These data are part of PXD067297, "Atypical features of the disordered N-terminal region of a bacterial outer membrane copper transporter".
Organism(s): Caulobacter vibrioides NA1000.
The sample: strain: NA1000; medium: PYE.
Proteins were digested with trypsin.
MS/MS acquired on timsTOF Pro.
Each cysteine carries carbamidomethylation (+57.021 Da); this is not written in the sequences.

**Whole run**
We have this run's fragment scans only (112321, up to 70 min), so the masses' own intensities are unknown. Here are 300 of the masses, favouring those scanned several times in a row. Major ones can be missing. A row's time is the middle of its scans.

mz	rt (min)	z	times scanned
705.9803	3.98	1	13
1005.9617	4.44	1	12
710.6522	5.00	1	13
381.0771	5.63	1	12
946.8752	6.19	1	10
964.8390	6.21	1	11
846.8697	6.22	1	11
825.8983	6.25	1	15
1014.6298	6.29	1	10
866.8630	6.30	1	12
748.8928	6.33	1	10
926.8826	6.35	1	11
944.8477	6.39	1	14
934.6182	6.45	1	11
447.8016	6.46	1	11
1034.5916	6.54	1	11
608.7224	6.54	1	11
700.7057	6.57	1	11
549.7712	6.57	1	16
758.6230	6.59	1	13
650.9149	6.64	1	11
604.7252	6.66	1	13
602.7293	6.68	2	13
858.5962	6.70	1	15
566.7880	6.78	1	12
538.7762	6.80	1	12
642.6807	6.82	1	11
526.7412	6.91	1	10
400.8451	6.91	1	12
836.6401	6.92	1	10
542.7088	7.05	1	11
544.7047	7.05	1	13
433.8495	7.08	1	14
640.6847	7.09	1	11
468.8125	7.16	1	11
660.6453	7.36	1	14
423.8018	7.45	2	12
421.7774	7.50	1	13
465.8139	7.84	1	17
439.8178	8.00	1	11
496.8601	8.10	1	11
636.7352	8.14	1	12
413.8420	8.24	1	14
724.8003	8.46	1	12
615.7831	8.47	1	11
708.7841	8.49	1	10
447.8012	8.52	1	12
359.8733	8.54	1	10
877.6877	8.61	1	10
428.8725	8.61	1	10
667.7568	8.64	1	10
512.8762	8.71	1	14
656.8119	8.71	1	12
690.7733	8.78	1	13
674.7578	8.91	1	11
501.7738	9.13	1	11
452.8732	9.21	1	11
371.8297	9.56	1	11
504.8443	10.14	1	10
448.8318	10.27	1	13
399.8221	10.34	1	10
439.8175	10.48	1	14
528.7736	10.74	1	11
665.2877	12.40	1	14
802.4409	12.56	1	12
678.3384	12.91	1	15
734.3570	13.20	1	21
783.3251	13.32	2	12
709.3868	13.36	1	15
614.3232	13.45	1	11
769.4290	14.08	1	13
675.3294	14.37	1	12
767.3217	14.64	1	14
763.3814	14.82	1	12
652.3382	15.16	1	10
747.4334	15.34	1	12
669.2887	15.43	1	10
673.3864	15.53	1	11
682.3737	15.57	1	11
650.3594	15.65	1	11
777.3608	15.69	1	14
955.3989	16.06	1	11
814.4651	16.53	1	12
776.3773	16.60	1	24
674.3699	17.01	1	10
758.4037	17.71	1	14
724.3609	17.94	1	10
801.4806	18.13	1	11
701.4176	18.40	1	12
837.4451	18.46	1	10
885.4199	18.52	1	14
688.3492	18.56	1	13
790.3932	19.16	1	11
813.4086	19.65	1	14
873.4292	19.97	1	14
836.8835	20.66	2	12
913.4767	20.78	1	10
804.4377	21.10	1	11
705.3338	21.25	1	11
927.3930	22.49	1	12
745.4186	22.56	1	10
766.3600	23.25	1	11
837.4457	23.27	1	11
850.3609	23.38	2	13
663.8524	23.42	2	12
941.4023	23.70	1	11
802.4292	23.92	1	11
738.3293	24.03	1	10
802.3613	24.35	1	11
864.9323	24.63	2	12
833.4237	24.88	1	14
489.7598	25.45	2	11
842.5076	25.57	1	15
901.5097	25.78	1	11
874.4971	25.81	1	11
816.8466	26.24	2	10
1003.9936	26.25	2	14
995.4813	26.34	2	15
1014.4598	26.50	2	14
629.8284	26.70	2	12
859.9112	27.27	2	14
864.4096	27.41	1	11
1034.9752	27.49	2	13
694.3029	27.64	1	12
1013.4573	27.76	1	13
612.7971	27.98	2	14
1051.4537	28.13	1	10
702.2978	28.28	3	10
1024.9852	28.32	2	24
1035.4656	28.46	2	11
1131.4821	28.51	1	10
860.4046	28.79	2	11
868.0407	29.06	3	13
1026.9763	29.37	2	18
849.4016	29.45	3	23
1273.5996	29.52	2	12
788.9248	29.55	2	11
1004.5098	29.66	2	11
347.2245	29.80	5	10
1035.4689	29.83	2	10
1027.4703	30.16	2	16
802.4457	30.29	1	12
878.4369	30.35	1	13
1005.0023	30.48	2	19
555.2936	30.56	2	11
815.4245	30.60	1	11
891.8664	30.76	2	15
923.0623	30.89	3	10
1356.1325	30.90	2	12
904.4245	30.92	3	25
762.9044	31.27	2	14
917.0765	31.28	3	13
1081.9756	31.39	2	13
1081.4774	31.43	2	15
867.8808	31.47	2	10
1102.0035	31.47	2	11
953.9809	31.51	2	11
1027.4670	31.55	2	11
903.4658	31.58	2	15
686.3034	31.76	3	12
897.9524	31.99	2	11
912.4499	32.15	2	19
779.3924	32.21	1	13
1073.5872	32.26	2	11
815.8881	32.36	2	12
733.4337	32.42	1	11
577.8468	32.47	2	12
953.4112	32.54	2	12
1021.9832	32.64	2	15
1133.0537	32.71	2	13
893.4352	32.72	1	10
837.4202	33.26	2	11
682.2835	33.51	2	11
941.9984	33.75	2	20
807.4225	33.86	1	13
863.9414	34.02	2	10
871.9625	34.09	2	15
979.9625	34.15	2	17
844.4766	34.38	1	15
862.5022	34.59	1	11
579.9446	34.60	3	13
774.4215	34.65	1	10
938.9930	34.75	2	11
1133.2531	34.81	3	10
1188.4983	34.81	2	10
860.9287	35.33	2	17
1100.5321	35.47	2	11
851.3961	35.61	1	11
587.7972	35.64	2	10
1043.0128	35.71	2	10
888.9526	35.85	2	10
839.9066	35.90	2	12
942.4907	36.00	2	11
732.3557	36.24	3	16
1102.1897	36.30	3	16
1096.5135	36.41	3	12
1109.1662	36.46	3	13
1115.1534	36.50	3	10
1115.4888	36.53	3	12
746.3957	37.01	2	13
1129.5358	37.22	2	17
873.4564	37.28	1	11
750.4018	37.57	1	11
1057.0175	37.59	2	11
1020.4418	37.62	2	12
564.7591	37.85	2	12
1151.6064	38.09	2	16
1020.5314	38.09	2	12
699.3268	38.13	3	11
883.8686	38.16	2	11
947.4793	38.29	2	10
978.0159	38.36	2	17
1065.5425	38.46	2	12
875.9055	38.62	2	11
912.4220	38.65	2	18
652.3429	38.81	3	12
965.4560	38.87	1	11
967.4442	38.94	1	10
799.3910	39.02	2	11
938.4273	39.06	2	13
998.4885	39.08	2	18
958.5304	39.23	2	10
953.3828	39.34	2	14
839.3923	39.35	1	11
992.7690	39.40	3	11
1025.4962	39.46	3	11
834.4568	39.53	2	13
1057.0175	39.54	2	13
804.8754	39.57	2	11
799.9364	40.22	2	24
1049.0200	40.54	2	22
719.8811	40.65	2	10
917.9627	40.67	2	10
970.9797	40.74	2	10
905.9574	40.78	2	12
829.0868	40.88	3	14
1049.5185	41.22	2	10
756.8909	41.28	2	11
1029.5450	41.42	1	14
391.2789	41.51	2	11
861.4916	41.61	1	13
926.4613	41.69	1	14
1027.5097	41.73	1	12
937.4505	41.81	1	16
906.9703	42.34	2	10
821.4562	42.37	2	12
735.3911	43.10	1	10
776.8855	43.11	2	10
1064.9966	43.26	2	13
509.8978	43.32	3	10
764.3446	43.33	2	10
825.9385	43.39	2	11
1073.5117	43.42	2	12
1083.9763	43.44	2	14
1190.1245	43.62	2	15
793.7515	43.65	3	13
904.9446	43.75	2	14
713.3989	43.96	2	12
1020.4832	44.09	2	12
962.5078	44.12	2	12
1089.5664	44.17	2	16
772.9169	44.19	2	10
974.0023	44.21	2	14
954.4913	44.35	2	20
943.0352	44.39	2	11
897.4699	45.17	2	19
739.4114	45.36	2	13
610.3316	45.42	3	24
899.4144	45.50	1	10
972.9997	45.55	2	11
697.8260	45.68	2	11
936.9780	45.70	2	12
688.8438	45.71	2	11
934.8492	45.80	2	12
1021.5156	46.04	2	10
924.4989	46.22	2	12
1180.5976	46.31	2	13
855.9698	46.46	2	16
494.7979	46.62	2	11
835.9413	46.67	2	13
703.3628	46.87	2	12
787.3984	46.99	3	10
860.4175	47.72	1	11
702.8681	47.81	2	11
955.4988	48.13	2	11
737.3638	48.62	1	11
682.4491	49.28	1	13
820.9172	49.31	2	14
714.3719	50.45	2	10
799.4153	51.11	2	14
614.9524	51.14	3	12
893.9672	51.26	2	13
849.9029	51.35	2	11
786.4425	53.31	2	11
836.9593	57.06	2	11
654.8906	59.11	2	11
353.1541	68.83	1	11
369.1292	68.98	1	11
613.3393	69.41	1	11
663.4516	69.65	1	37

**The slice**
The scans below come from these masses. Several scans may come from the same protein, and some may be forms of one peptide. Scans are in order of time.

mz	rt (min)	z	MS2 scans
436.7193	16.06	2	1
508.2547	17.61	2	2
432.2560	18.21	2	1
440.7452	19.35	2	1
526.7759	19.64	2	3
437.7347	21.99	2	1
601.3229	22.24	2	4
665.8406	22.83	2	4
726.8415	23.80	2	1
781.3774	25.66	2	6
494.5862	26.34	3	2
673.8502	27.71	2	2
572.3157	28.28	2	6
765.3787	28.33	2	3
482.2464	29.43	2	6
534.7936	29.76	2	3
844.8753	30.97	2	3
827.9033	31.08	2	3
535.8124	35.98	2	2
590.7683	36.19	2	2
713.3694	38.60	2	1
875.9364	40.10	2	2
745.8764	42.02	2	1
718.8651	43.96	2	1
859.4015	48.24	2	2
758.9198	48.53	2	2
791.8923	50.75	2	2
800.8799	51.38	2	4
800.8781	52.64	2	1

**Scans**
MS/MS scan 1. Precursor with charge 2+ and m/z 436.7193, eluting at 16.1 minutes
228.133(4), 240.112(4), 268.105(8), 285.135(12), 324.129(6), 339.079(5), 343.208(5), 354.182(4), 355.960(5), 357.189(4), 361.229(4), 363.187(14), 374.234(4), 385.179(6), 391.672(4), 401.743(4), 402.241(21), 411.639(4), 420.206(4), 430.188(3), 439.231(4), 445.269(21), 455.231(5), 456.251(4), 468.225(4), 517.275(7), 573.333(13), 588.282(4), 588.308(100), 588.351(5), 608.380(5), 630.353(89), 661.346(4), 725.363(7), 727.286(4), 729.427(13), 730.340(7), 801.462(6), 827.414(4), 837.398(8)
Fragment assignments:
m/z 285.135: b2
m/z 324.129: int HAD
m/z 354.182: y6-H2O²⁺
m/z 363.187: y6²⁺
m/z 402.241: y3
m/z 517.275: y4
m/z 588.308: y5
m/z 725.363: y6
Leading candidate: FHADNIR
Match confidence: highly likely, 95%
Alternatives: nothing close
Protein: Phospho-2-dehydro-3-deoxyheptonate aldolase (CCNA_02385, A0A0H3CBY3)

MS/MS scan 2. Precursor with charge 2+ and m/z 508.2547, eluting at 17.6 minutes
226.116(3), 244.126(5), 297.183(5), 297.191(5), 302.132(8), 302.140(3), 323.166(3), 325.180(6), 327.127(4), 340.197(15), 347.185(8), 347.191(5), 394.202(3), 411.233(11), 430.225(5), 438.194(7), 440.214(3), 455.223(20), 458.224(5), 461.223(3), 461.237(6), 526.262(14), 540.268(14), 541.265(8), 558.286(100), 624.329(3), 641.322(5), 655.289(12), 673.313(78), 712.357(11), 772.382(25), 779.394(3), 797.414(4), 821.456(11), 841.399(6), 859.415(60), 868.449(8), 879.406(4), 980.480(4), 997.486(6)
Fragment assignments:
m/z 226.116: b3-H2O
m/z 244.126: b3
m/z 302.132: int SVD
m/z 327.127: int DPN
m/z 340.197: int PNK
m/z 347.191: y3
m/z 411.233: int PNKA
m/z 440.214: b5-H2O
m/z 455.223: int DPNK
m/z 458.224: b5
m/z 461.237: y4
m/z 541.265: y5-NH3
m/z 558.286: y5
m/z 673.313: y6
m/z 772.382: y7
m/z 779.394: b8-H2O
m/z 797.414: b8
m/z 841.399: y8-H2O
m/z 859.415: y8
m/z 868.449: b9
Leading candidate: GVSVDPNKAE
Match confidence: almost certain, 99%
Alternatives: nothing close
Protein: Isoleucine--tRNA ligase (ileS, Q9AAA5)

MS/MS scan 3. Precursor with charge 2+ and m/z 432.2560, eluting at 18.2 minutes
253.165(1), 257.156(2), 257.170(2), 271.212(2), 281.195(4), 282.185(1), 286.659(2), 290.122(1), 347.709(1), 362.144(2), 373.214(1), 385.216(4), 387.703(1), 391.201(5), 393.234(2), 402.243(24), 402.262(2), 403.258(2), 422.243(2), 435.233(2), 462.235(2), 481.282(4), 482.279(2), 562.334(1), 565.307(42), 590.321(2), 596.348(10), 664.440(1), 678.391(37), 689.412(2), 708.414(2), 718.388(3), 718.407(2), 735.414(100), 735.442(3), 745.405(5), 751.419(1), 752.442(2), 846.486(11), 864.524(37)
Fragment assignments:
m/z 257.156: y2-NH3
m/z 271.212: a3
m/z 281.195: b3-H2O
m/z 282.185: b3-NH3
m/z 286.659: b6-H2O²⁺
m/z 385.216: y4-NH3
m/z 402.243: y4
m/z 562.334: a6
m/z 565.307: y5
m/z 590.321: b6
m/z 678.391: y6
m/z 718.388: y7-NH3
m/z 735.414: y7
Leading candidate: KGLYGAVR
Match confidence: almost certain, 99%
Alternatives: nothing close
Protein: Isoleucine--tRNA ligase (ileS, Q9AAA5)

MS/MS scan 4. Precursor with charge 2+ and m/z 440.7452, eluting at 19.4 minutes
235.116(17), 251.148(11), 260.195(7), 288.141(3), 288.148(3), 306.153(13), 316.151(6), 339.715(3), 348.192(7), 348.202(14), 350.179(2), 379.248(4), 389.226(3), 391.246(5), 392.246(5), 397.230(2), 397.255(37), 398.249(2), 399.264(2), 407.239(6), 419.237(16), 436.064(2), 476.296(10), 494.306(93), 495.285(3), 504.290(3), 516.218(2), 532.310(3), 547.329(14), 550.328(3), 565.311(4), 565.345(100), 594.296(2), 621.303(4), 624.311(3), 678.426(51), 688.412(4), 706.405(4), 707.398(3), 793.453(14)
Fragment assignments:
m/z 235.116: int PH
m/z 251.148: int HL
m/z 260.195: y2
m/z 306.153: int APH
m/z 316.151: b3
m/z 339.715: y6²⁺
m/z 348.202: int PHL
m/z 397.230: y7²⁺
m/z 397.255: y3
m/z 419.237: int IAPH
m/z 476.296: y4-H2O
m/z 494.306: y4
m/z 565.345: y5
m/z 621.303: b6
m/z 678.426: y6
m/z 793.453: y7
Leading candidate: SDIAPHLK
Match confidence: almost certain, 99%
Alternatives: nothing close
Protein: 2,3-bisphosphoglycerate-dependent phosphoglycerate mutase (gpmA, B8GYN6)

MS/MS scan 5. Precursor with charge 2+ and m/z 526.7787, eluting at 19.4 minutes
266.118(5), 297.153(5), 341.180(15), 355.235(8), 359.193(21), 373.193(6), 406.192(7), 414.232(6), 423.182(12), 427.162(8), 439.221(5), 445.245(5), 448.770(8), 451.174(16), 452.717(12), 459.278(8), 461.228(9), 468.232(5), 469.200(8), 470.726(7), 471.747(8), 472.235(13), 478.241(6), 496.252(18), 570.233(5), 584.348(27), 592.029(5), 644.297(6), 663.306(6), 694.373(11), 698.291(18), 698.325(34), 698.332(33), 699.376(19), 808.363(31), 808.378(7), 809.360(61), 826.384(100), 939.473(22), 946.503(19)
Fragment assignments:
m/z 341.180: y3-H2O
m/z 355.235: b3
m/z 359.193: y3
m/z 373.193: int IQM
m/z 478.241: y4-H2O
m/z 496.252: y4
m/z 694.373: b6
m/z 698.332: y6
m/z 808.378: y7-H2O
m/z 809.360: y7-NH3
m/z 826.384: y7
m/z 939.473: y8
Leading candidate: LIQMAHPDK
Match confidence: almost certain, 99%
Alternatives: nothing close
Protein: DnaJ domain protein (CCNA_02245, A0A0H3C9X5)

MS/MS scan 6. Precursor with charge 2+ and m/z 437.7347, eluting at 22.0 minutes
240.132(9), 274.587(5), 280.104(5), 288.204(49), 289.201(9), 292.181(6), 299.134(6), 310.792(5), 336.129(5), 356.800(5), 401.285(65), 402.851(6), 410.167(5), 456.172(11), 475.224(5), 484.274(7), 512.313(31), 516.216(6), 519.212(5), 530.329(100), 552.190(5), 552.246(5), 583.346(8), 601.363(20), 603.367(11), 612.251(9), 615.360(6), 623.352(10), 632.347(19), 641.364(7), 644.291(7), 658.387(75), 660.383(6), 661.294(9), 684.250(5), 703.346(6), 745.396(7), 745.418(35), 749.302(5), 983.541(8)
Fragment assignments:
m/z 288.204: y2
m/z 292.181: y5-H2O²⁺
m/z 401.285: y3
m/z 456.172: b5-H2O
m/z 512.313: y4-H2O
m/z 530.329: y4
m/z 601.363: y5
m/z 641.364: y6-NH3
m/z 658.387: y6
m/z 745.418: y7
Leading candidate: ESGAEILR
Match confidence: almost certain, 99%
Alternatives: nothing close
Protein: Isoleucine--tRNA ligase (ileS, Q9AAA5)

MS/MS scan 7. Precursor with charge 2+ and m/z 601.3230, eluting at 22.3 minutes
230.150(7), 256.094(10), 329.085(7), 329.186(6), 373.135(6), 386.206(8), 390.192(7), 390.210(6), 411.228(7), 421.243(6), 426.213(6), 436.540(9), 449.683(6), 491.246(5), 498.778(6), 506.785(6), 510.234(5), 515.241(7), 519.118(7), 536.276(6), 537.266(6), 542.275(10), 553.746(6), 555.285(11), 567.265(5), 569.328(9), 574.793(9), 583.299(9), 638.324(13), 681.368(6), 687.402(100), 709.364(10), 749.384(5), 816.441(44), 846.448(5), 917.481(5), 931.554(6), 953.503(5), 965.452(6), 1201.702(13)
Fragment assignments:
m/z 230.150: y2-H2O
m/z 256.094: b3-NH3
m/z 386.206: b4
m/z 506.785: y9-H2O²⁺
m/z 515.241: b5
m/z 687.402: y6
m/z 816.441: y7
Leading candidate: GNTIEPQTITK
Match confidence: about even, 60%
Alternatives: nothing close
Protein: Isoleucine--tRNA ligase (ileS, Q9AAA5), if the peptide is right

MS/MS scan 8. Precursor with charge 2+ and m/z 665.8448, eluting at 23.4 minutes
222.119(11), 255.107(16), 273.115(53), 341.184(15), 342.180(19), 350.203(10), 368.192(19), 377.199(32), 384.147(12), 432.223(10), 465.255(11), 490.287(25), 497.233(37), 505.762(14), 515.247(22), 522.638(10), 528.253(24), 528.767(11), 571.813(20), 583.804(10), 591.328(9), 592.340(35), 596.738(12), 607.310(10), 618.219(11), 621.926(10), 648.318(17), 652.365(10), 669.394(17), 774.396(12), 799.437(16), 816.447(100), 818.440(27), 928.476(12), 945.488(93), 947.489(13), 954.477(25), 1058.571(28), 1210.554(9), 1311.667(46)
Fragment assignments:
m/z 255.107: b3-H2O
m/z 273.115: b3
m/z 368.192: b4-H2O
m/z 377.199: y3
m/z 490.287: y4
m/z 497.233: b5-H2O
m/z 515.247: b5
m/z 583.804: b11-NH3²⁺
m/z 591.328: y5
m/z 669.394: int PQTITK
m/z 816.447: y7
m/z 928.476: y8-NH3
m/z 945.488: y8
m/z 954.477: b9
m/z 1058.571: y9
Leading candidate: GNTIEPQTITKE
Match confidence: almost certain, 99%
Alternatives: nothing close
Protein: Isoleucine--tRNA ligase (ileS, Q9AAA5)

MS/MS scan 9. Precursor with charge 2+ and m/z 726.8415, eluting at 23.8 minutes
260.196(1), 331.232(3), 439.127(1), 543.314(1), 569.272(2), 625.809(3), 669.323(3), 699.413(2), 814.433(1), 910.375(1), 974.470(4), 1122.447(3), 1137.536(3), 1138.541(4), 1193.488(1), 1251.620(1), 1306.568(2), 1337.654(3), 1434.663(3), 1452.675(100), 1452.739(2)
Fragment assignments:
m/z 260.196: y2
m/z 331.232: y3
m/z 439.127: int YCD
m/z 543.314: y5
m/z 569.272: y9²⁺
m/z 625.809: y10²⁺
m/z 669.323: y11²⁺
m/z 699.413: y6
m/z 814.433: y7
m/z 910.375: b7
m/z 974.470: y8
m/z 1122.447: b9
m/z 1137.536: y9
m/z 1138.541: y9 M+1
m/z 1193.488: b10
m/z 1306.568: b11
m/z 1337.654: y11
m/z 1452.675: prec
Leading candidate: DSLYCDRPDALK
Match confidence: almost certain, 99%
Alternatives: nothing close
Protein: Isoleucine--tRNA ligase (ileS, Q9AAA5)

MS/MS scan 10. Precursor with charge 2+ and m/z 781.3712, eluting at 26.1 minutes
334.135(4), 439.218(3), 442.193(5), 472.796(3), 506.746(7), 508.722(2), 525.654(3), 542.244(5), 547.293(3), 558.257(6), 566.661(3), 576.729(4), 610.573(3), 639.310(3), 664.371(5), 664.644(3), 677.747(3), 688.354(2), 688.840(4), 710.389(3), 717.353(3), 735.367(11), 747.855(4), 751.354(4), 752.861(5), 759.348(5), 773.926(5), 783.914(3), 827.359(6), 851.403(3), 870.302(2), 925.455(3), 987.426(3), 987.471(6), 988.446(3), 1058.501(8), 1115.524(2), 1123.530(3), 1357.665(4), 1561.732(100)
Fragment assignments:
m/z 334.135: b3
m/z 439.218: y3
m/z 558.257: y10²⁺
m/z 717.353: y6-H2O
m/z 735.367: y6
m/z 827.359: b8
m/z 987.471: y8
m/z 1058.501: y9
m/z 1115.524: y10
m/z 1123.530: b11
m/z 1357.665: y12-H2O
m/z 1561.732: prec
Leading candidate: ADFLGAHDPAQYEK
Match confidence: about even, 60%
Alternatives: nothing close
Protein: Isoleucine--tRNA ligase (ileS, Q9AAA5), if the peptide is right

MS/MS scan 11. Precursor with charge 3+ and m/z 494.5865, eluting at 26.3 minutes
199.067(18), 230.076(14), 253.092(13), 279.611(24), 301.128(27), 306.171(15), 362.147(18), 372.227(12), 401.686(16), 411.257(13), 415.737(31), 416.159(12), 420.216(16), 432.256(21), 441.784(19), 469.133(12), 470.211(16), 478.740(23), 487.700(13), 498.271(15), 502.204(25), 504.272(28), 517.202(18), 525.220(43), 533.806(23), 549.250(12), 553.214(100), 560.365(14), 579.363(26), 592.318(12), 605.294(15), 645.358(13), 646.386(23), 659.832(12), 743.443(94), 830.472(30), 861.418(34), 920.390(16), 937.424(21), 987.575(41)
Fragment assignments:
m/z 253.092: int HD
m/z 301.128: b2
m/z 372.227: y6²⁺
m/z 415.737: y7²⁺
m/z 416.159: b3
m/z 432.256: y3
m/z 498.271: int PTIW
m/z 525.220: a4
m/z 533.806: y9²⁺
m/z 553.214: b4
m/z 646.386: y5
m/z 743.443: y6
m/z 830.472: y7
m/z 937.424: b8
Leading candidate: YHDHVSPTIWVK
Match confidence: almost certain, 99%
Alternatives: nothing close
Protein: Isoleucine--tRNA ligase (ileS, Q9AAA5)

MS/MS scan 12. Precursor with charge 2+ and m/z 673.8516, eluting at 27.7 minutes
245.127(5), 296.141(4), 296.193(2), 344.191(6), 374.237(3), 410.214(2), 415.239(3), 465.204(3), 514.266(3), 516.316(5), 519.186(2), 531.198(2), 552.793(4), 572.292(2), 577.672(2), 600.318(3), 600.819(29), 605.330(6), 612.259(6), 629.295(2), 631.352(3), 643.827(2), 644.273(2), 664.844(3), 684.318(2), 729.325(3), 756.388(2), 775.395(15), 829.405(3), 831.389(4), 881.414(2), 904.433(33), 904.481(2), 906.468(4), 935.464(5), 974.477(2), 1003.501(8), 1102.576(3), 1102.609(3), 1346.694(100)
Fragment assignments:
m/z 245.127: b2
m/z 344.191: b3
m/z 374.237: y4
m/z 516.316: y6
m/z 600.318: y13²⁺
m/z 631.352: y7
m/z 664.844: prec-H2O²⁺
m/z 775.395: y9
m/z 831.389: b8
m/z 904.433: y10
m/z 1003.501: y11
m/z 1102.576: y12
m/z 1346.694: prec
Leading candidate: FPVVQ[Deamidated]GSDAAVGAK
Match confidence: almost certain, 99%
Alternatives: nothing close
Protein: Isoleucine--tRNA ligase (ileS, Q9AAA5)

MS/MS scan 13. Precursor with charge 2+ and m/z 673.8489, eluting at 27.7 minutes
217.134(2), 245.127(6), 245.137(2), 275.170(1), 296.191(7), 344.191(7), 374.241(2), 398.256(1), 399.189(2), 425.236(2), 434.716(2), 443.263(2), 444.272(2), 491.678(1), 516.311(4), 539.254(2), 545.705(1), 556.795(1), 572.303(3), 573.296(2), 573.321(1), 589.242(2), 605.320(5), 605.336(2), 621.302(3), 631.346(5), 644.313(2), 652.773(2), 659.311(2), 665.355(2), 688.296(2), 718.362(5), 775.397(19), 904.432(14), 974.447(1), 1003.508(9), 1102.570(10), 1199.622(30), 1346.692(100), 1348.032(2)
The same precursor as scan 12 and at about the same time. The peaks in common include that scan's b3, y4, y6, y7, y9, y10, y11 and y12.
Fragment assignments:
m/z 217.134: a2
m/z 245.127: b2
m/z 275.170: y3
m/z 344.191: b3
m/z 374.241: y4
m/z 425.236: int PVVQ[Deamidated]
m/z 443.263: b4
m/z 516.311: y6
m/z 572.303: b5
m/z 631.346: y7
m/z 718.362: y8
m/z 775.397: y9
m/z 904.432: y10
m/z 1003.508: y11
m/z 1102.570: y12
m/z 1199.622: y13
m/z 1346.692: prec
Leading candidate: FPVVQ[Deamidated]GSDAAVGAK
Match confidence: almost certain, 99%
Alternatives: nothing close
Protein: Isoleucine--tRNA ligase (ileS, Q9AAA5)

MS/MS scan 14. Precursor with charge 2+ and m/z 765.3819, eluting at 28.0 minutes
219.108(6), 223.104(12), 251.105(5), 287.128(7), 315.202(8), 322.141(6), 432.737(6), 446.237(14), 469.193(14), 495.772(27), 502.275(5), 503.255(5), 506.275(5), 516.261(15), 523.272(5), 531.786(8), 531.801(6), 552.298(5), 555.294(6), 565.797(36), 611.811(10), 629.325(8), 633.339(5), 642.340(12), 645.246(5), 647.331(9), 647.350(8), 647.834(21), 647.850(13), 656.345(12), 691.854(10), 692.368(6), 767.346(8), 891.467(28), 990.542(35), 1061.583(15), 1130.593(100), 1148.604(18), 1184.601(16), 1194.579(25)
Fragment assignments:
m/z 322.141: int ASY
m/z 446.237: b9²⁺
m/z 469.193: y4
m/z 495.772: b10²⁺
m/z 506.275: b5
m/z 565.797: b12-H2O²⁺
m/z 647.331: b13-H2O²⁺
m/z 647.834: b13-NH3²⁺
m/z 656.345: b13²⁺
m/z 691.854: b14²⁺
m/z 692.368: b7
m/z 767.346: y7
m/z 891.467: b9
m/z 990.542: b10
m/z 1061.583: b11
m/z 1130.593: b12-H2O
m/z 1148.604: b12
Leading candidate: VPTAHSVAQVASYAE
Match confidence: almost certain, 99%
Alternatives: nothing close
Protein: Prolyl 4-hydroxylase, alpha subunit (CCNA_02912, A0A0H3CBT9)

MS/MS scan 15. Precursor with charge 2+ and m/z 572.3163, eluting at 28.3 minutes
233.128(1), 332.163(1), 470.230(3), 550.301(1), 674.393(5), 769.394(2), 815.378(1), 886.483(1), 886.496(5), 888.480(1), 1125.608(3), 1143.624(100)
Fragment assignments:
m/z 470.230: b4
m/z 674.393: y5
m/z 769.394: b6
m/z 886.483: y7
m/z 1143.624: prec
Leading candidate: TRPDWLISR
Match confidence: more likely than not, 80%
Alternatives: nothing close
Protein: Isoleucine--tRNA ligase (ileS, Q9AAA5), if the peptide is right

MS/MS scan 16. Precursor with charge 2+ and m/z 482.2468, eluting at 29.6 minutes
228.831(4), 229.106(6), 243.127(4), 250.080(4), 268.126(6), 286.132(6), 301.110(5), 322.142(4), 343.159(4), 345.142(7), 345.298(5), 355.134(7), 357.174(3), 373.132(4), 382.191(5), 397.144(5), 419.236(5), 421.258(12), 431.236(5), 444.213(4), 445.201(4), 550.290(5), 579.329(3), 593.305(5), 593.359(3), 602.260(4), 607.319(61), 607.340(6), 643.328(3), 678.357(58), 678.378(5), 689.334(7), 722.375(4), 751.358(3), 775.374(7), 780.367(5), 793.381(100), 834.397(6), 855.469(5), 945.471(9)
Fragment assignments:
m/z 268.126: b3-H2O
m/z 357.174: b4
m/z 373.132: int DAGE
m/z 421.258: y3
m/z 550.290: y4
m/z 607.319: y5
m/z 678.357: y6
m/z 775.374: y7-H2O
m/z 793.381: y7
Leading candidate: GLDAGEVFR
Match confidence: almost certain, 99%
Alternatives: nothing close
Protein: Isoleucine--tRNA ligase (ileS, Q9AAA5)

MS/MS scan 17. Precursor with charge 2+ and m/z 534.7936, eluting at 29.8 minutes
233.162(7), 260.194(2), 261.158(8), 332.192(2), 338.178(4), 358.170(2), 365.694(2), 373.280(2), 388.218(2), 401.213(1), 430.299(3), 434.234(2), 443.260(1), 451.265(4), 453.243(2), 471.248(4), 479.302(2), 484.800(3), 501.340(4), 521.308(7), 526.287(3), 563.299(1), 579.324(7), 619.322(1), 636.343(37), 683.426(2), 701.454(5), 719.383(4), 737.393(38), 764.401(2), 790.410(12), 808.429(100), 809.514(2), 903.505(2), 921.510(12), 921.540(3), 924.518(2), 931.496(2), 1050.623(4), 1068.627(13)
Fragment assignments:
m/z 233.162: a2
m/z 261.158: b2
m/z 332.192: b3
m/z 338.178: y2
m/z 358.170: int ATGQ
m/z 434.234: y3-NH3
m/z 451.265: y3
m/z 526.287: prec-NH3²⁺
m/z 579.324: y4
m/z 619.322: y5-NH3
m/z 636.343: y5
m/z 719.383: y6-H2O
m/z 737.393: y6
m/z 790.410: y7-H2O
m/z 808.429: y7
m/z 903.505: y8-H2O
m/z 921.510: y8
Leading candidate: FLATGQLYR
Match confidence: almost certain, 99%
Alternatives: nothing close
Protein: Isoleucine--tRNA ligase (ileS, Q9AAA5)

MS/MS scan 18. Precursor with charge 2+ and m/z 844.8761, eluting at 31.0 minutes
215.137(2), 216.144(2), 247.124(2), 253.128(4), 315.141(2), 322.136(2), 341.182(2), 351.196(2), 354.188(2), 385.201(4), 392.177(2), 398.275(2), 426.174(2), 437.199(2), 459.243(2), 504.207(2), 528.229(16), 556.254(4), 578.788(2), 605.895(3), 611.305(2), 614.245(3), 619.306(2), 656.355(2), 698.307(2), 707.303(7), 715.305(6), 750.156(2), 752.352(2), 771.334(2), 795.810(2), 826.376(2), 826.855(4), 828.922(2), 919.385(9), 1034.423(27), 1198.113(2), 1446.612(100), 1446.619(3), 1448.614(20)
Fragment assignments:
m/z 215.137: a2
m/z 253.128: y2
m/z 437.199: b4-H2O
m/z 504.207: int PDGAY
m/z 528.229: int PDTVD
m/z 556.254: b5
m/z 707.303: y6
m/z 752.352: b7-H2O
m/z 771.334: y14-H2O²⁺
m/z 919.385: y8
m/z 1034.423: y9
m/z 1446.619: y13
Leading candidate: EIPDTVDPDGAYYPH
Match confidence: highly likely, 90%
Alternatives: nothing close
Protein: Isoleucine--tRNA ligase (ileS, Q9AAA5)

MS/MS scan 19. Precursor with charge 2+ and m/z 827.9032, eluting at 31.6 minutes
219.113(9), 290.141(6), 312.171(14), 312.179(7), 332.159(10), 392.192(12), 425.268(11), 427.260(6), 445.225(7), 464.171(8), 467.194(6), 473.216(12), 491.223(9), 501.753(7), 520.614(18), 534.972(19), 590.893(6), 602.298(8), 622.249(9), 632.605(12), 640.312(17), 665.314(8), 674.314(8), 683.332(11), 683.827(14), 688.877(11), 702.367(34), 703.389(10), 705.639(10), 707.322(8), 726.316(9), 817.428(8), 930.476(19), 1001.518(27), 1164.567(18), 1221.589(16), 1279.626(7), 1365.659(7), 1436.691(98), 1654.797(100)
Fragment assignments:
m/z 219.113: b2
m/z 312.179: y2
m/z 425.268: y3
m/z 473.216: b6-H2O
m/z 491.223: b6
m/z 602.298: y10-H2O²⁺
m/z 674.314: y12-H2O²⁺
m/z 683.332: y12²⁺
m/z 702.367: y5
m/z 707.322: b8-H2O
m/z 930.476: y7
m/z 1001.518: y8
m/z 1164.567: y9
m/z 1221.589: y10
m/z 1365.659: y12
m/z 1436.691: y13
m/z 1654.797: prec
Leading candidate: AFASGGYADLYNIHR
Match confidence: almost certain, 99%
Alternatives: nothing close
Protein: Phospho-2-dehydro-3-deoxyheptonate aldolase (CCNA_02385, A0A0H3CBY3)

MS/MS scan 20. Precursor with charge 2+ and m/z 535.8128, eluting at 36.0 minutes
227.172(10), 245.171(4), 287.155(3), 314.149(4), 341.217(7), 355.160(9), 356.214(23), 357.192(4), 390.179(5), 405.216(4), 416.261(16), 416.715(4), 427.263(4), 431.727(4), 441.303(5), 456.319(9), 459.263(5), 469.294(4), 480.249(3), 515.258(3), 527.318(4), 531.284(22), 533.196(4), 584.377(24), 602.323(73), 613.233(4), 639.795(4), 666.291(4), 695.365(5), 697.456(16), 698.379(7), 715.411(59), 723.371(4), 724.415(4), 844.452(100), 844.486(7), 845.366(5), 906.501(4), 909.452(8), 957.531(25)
Fragment assignments:
m/z 227.172: b2
m/z 356.214: b3
m/z 427.263: b4
m/z 695.365: b7-NH3
m/z 698.379: y7-NH3
m/z 715.411: y7
m/z 844.452: y8
m/z 957.531: y9
Leading candidate: LIEAGN[Deamidated]LLAR
Match confidence: about even, 40%
Alternatives: nothing close
Protein: Isoleucine--tRNA ligase (ileS, Q9AAA5), if the peptide is right

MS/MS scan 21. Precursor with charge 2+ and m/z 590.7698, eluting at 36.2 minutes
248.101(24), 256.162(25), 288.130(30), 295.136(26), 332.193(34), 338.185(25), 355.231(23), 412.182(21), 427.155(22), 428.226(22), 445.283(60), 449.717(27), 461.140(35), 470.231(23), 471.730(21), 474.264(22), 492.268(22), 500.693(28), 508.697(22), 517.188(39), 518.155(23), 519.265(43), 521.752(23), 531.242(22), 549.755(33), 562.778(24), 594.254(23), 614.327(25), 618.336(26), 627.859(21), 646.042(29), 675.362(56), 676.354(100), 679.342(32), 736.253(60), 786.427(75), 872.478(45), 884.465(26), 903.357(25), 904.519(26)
Fragment assignments:
m/z 332.193: b3
m/z 445.283: b4
m/z 736.253: y7
Leading candidate: AFLLQGGDCAE
Match confidence: less likely, 35%
Alternatives: nothing close
Protein: Phospho-2-dehydro-3-deoxyheptonate aldolase (CCNA_02385, A0A0H3CBY3), if the peptide is right

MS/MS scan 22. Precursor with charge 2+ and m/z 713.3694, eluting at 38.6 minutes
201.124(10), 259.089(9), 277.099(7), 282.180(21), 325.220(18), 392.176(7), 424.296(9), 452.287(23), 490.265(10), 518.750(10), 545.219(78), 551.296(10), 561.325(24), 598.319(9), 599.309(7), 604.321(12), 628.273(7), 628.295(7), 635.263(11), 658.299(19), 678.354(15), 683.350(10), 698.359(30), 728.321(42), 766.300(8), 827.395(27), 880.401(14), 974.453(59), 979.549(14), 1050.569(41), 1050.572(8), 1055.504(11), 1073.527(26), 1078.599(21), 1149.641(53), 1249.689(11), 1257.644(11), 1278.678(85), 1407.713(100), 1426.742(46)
Fragment assignments:
m/z 259.089: y2-H2O
m/z 277.099: y2
m/z 282.180: int PAL
m/z 452.287: b5
m/z 728.321: y6
m/z 827.395: y7
m/z 974.453: y8
m/z 1050.572: b10
m/z 1055.504: y9-H2O
m/z 1073.527: y9
m/z 1149.641: b11
m/z 1257.644: y11
m/z 1278.678: b12
Leading candidate: APALVFVTHNVEE
Match confidence: almost certain, 99%
Alternatives: nothing close
Protein: Maltose/maltodextrin transport ATP-binding protein malK (malK, A0A0H3C9U1)

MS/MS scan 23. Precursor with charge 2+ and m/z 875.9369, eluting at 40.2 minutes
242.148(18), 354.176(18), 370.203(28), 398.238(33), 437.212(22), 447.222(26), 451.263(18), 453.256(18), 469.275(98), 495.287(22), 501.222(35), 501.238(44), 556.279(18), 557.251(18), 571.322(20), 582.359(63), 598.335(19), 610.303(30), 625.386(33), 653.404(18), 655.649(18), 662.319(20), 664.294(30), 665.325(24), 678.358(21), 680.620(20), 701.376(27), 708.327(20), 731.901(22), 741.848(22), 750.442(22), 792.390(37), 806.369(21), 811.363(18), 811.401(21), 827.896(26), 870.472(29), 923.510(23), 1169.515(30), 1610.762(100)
Fragment assignments:
m/z 398.238: b4
m/z 451.263: b5-H2O
m/z 469.275: b5
m/z 501.238: y5
m/z 582.359: b6
m/z 664.294: y6
m/z 811.363: y7
m/z 1169.515: y11
Leading candidate: VAVQAIADTAFYPDGGR
Match confidence: highly likely, 90%
Alternatives: nothing close
Protein: Isoleucine--tRNA ligase (ileS, Q9AAA5)

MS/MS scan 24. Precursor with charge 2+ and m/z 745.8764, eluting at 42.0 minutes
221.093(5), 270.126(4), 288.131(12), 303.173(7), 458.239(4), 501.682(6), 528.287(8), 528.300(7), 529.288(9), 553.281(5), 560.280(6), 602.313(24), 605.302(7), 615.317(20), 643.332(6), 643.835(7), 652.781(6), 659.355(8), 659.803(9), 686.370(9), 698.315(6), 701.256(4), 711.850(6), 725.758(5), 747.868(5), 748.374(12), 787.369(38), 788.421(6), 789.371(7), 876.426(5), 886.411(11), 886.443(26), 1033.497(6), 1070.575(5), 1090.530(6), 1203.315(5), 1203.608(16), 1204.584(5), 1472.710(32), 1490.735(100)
Fragment assignments:
m/z 270.126: b2-H2O
m/z 288.131: b2
m/z 303.173: y3
m/z 458.239: b4
m/z 528.287: y5
m/z 602.313: y12²⁺
m/z 605.302: b5
m/z 615.317: y6
m/z 643.835: y13-H2O²⁺
m/z 686.370: b6-H2O
m/z 787.369: y8
m/z 876.426: b8
m/z 886.443: y9
m/z 1033.497: y10
m/z 1090.530: y11
m/z 1203.608: y12
m/z 1490.735: prec
Leading candidate: WTLGFVGDSPQGAR
Match confidence: almost certain, 99%
Alternatives: nothing close
Protein: Phospho-2-dehydro-3-deoxyheptonate aldolase (CCNA_02385, A0A0H3CBY3)

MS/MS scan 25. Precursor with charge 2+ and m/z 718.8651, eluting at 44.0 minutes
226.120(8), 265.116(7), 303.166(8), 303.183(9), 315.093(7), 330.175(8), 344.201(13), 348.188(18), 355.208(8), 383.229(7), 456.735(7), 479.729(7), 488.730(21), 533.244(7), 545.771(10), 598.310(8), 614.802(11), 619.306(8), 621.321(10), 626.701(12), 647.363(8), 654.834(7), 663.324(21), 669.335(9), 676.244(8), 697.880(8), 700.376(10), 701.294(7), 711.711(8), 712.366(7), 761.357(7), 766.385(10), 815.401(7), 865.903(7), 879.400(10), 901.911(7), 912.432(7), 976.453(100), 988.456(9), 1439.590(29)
Fragment assignments:
m/z 348.188: b3
m/z 355.208: y3-CH4SO
m/z 479.729: y8-H2O²⁺
m/z 488.730: y8²⁺
m/z 663.324: y5
m/z 700.376: y6-CH4SO
m/z 815.401: y7-CH4SO
m/z 879.400: y7
m/z 976.453: y8
Leading candidate: TVFLPDTPFPM[Oxidation]R
Match confidence: more likely than not, 80%
Alternatives: nothing close
Protein: Isoleucine--tRNA ligase (ileS, Q9AAA5), if the peptide is right

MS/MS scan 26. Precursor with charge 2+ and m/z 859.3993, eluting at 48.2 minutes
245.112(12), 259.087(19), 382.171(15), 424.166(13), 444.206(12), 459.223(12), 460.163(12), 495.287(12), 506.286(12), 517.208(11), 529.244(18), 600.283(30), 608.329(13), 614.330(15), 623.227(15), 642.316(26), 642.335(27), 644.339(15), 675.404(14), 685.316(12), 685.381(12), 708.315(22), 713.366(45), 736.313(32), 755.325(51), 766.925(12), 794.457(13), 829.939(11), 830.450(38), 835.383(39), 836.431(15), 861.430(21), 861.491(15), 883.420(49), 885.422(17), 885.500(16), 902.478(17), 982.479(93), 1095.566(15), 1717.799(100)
Fragment assignments:
m/z 259.087: y2-H2O
m/z 424.166: y3
m/z 460.163: b5
m/z 623.227: b6
m/z 708.315: a7
m/z 736.313: b7
m/z 755.325: y6
m/z 835.383: b8
m/z 883.420: y7
m/z 982.479: y8
m/z 1095.566: y9
Leading candidate: TGADDYLVKPFSFEE
Match confidence: highly likely, 90%
Alternatives: nothing close
Protein: Two-component response regulator protein (CCNA_01351, A0A0H3C6A7)

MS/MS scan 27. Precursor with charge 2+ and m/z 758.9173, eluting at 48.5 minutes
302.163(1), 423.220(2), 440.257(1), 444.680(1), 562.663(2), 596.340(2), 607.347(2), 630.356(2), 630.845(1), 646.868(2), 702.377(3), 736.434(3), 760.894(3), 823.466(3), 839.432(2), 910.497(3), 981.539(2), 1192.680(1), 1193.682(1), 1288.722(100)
Fragment assignments:
m/z 423.220: b4
m/z 596.340: y11²⁺
m/z 607.347: b6
m/z 702.377: y13²⁺
m/z 736.434: y6
m/z 823.466: y7
m/z 910.497: y8
m/z 981.539: y9
m/z 1288.722: y12
Leading candidate: IDPPLASSFITTVR
Match confidence: almost certain, 99%
Alternatives: nothing close
Protein: Two-component response regulator protein (CCNA_01351, A0A0H3C6A7)

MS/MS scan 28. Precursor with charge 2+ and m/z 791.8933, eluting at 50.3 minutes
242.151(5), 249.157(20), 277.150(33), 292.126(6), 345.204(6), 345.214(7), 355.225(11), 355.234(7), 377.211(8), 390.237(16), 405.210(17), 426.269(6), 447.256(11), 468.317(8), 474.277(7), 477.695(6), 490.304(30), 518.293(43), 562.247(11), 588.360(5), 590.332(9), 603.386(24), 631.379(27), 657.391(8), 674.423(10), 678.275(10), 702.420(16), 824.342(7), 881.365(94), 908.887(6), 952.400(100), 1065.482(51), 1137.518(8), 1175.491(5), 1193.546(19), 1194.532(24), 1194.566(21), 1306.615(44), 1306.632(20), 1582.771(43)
Fragment assignments:
m/z 242.151: int LGA
m/z 249.157: a2
m/z 277.150: b2
m/z 355.234: int LLGA
m/z 390.237: b3
m/z 447.256: b4
m/z 490.304: a5
m/z 518.293: b5
m/z 562.247: y4
m/z 603.386: a6
m/z 631.379: b6
m/z 674.423: a7
m/z 702.420: b7
m/z 824.342: y6
m/z 881.365: y7
m/z 952.400: y8
m/z 1065.482: y9
m/z 1193.546: y11
m/z 1306.632: y12
m/z 1582.771: prec
Leading candidate: YLLGALAGFDEEER
Match confidence: almost certain, 99%
Alternatives: nothing close
Protein: Isoleucine--tRNA ligase (ileS, Q9AAA5)

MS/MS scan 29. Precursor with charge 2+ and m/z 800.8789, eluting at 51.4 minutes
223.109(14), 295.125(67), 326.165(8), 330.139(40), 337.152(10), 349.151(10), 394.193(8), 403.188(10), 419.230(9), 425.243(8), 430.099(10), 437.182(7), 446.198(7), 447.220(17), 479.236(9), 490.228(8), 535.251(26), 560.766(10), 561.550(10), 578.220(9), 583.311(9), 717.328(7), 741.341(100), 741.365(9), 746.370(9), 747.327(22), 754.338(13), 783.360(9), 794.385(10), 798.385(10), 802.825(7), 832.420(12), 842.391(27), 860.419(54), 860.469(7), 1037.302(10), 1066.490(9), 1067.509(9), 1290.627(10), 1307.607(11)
Fragment assignments:
m/z 295.125: y2
m/z 394.193: y3
m/z 403.188: b4-H2O
m/z 447.220: int PYSV
m/z 535.251: b5
m/z 741.341: y6
m/z 747.327: b7
m/z 832.420: a8
m/z 842.391: b8-H2O
m/z 860.419: b8
m/z 1066.490: y9
Leading candidate: AVSYNPDIPYSVFE
Match confidence: highly likely, 90%
Alternatives: nothing close
Protein: Isoleucine--tRNA ligase (ileS, Q9AAA5)

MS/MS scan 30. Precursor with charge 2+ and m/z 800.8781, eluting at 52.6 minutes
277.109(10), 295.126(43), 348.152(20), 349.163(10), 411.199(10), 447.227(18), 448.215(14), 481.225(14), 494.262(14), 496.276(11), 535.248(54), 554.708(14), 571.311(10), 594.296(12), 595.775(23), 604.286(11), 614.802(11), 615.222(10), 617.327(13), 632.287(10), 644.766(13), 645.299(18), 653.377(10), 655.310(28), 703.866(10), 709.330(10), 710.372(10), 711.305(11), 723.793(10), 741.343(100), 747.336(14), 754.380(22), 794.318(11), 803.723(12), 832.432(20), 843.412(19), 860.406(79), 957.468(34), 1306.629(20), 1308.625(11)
The same precursor as scan 29. Recurring here: scan 29's b5, b7, b8, y2 and y6.
Fragment assignments:
m/z 295.126: y2
m/z 348.152: int PYS
m/z 481.225: y4
m/z 535.248: b5
m/z 741.343: y6
m/z 747.336: b7
m/z 860.406: b8
m/z 957.468: b9
m/z 1306.629: b12
Leading candidate: AVSYNPDIPYSVFE
Match confidence: highly likely, 90%
Alternatives: nothing close
Protein: Isoleucine--tRNA ligase (ileS, Q9AAA5)

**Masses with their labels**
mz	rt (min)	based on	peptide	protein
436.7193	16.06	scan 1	FHADNIR	Phospho-2-dehydro-3-deoxyheptonate aldolase (A0A0H3CBY3)
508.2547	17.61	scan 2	GVSVDPNKAE	ileS
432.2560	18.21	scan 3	KGLYGAVR	ileS
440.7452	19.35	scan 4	SDIAPHLK	gpmA
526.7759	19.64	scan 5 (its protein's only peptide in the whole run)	LIQMAHPDK	DnaJ domain protein (A0A0H3C9X5) (rests on one peptide)
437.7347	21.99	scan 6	ESGAEILR	ileS
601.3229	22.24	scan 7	GNTIEPQTITK (uncertain)	ileS, if the peptide is right
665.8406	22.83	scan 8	GNTIEPQTITKE	ileS
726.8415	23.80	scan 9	DSLYCDRPDALK	ileS
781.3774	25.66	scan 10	ADFLGAHDPAQYEK (uncertain)	ileS, if the peptide is right
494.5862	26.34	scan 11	YHDHVSPTIWVK	ileS
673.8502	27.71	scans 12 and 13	FPVVQ[Deamidated]GSDAAVGAK	ileS
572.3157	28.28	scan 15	TRPDWLISR (uncertain)	ileS, if the peptide is right
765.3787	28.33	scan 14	VPTAHSVAQVASYAE	Prolyl 4-hydroxylase, alpha subunit (A0A0H3CBT9)
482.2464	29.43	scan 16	GLDAGEVFR	ileS
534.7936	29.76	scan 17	FLATGQLYR	ileS
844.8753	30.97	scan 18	EIPDTVDPDGAYYPH	ileS
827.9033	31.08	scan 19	AFASGGYADLYNIHR	Phospho-2-dehydro-3-deoxyheptonate aldolase (A0A0H3CBY3)
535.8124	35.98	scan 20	LIEAGN[Deamidated]LLAR (only a guess)	ileS, if the peptide is right
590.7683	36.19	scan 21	AFLLQGGDCAE (only a guess)	Phospho-2-dehydro-3-deoxyheptonate aldolase (A0A0H3CBY3), if the peptide is right
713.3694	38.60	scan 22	APALVFVTHNVEE	malK
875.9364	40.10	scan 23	VAVQAIADTAFYPDGGR	ileS
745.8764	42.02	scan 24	WTLGFVGDSPQGAR	Phospho-2-dehydro-3-deoxyheptonate aldolase (A0A0H3CBY3)
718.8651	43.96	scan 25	TVFLPDTPFPM[Oxidation]R (uncertain)	ileS, if the peptide is right
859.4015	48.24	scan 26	TGADDYLVKPFSFEE	Two-component response regulator protein (A0A0H3C6A7)
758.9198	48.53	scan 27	IDPPLASSFITTVR	Two-component response regulator protein (A0A0H3C6A7)
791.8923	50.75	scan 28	YLLGALAGFDEEER	ileS
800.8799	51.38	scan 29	AVSYNPDIPYSVFE	ileS
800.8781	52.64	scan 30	AVSYNPDIPYSVFE	ileS

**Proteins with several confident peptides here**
- Scans 1, 19 and 24: 3 peptides of Phospho-2-dehydro-3-deoxyheptonate aldolase (CCNA_02385, A0A0H3CBY3). These scans cover residues 77-83 and 171-199 of its 459 residues. Scan 21 may belong here too.
- Scans 2, 3, 6, 8, 9, 11, 12, 13, 16, 17, 18, 23, 28, 29 and 30: 13 peptides of Isoleucine--tRNA ligase (ileS, Q9AAA5). These scans cover residues 45-52, 187-195, 217-242, 258-271, 376-390, 474-490, 648-666, 701-714, 773-784, 892-900 and 921-930 of its 969 residues. Scans 7, 10, 15, 20 and 25 may belong here too.
- Scans 26 and 27: 2 peptides of Two-component response regulator protein (CCNA_01351, A0A0H3C6A7). These scans cover residues 101-115 and 212-225 of its 242 residues.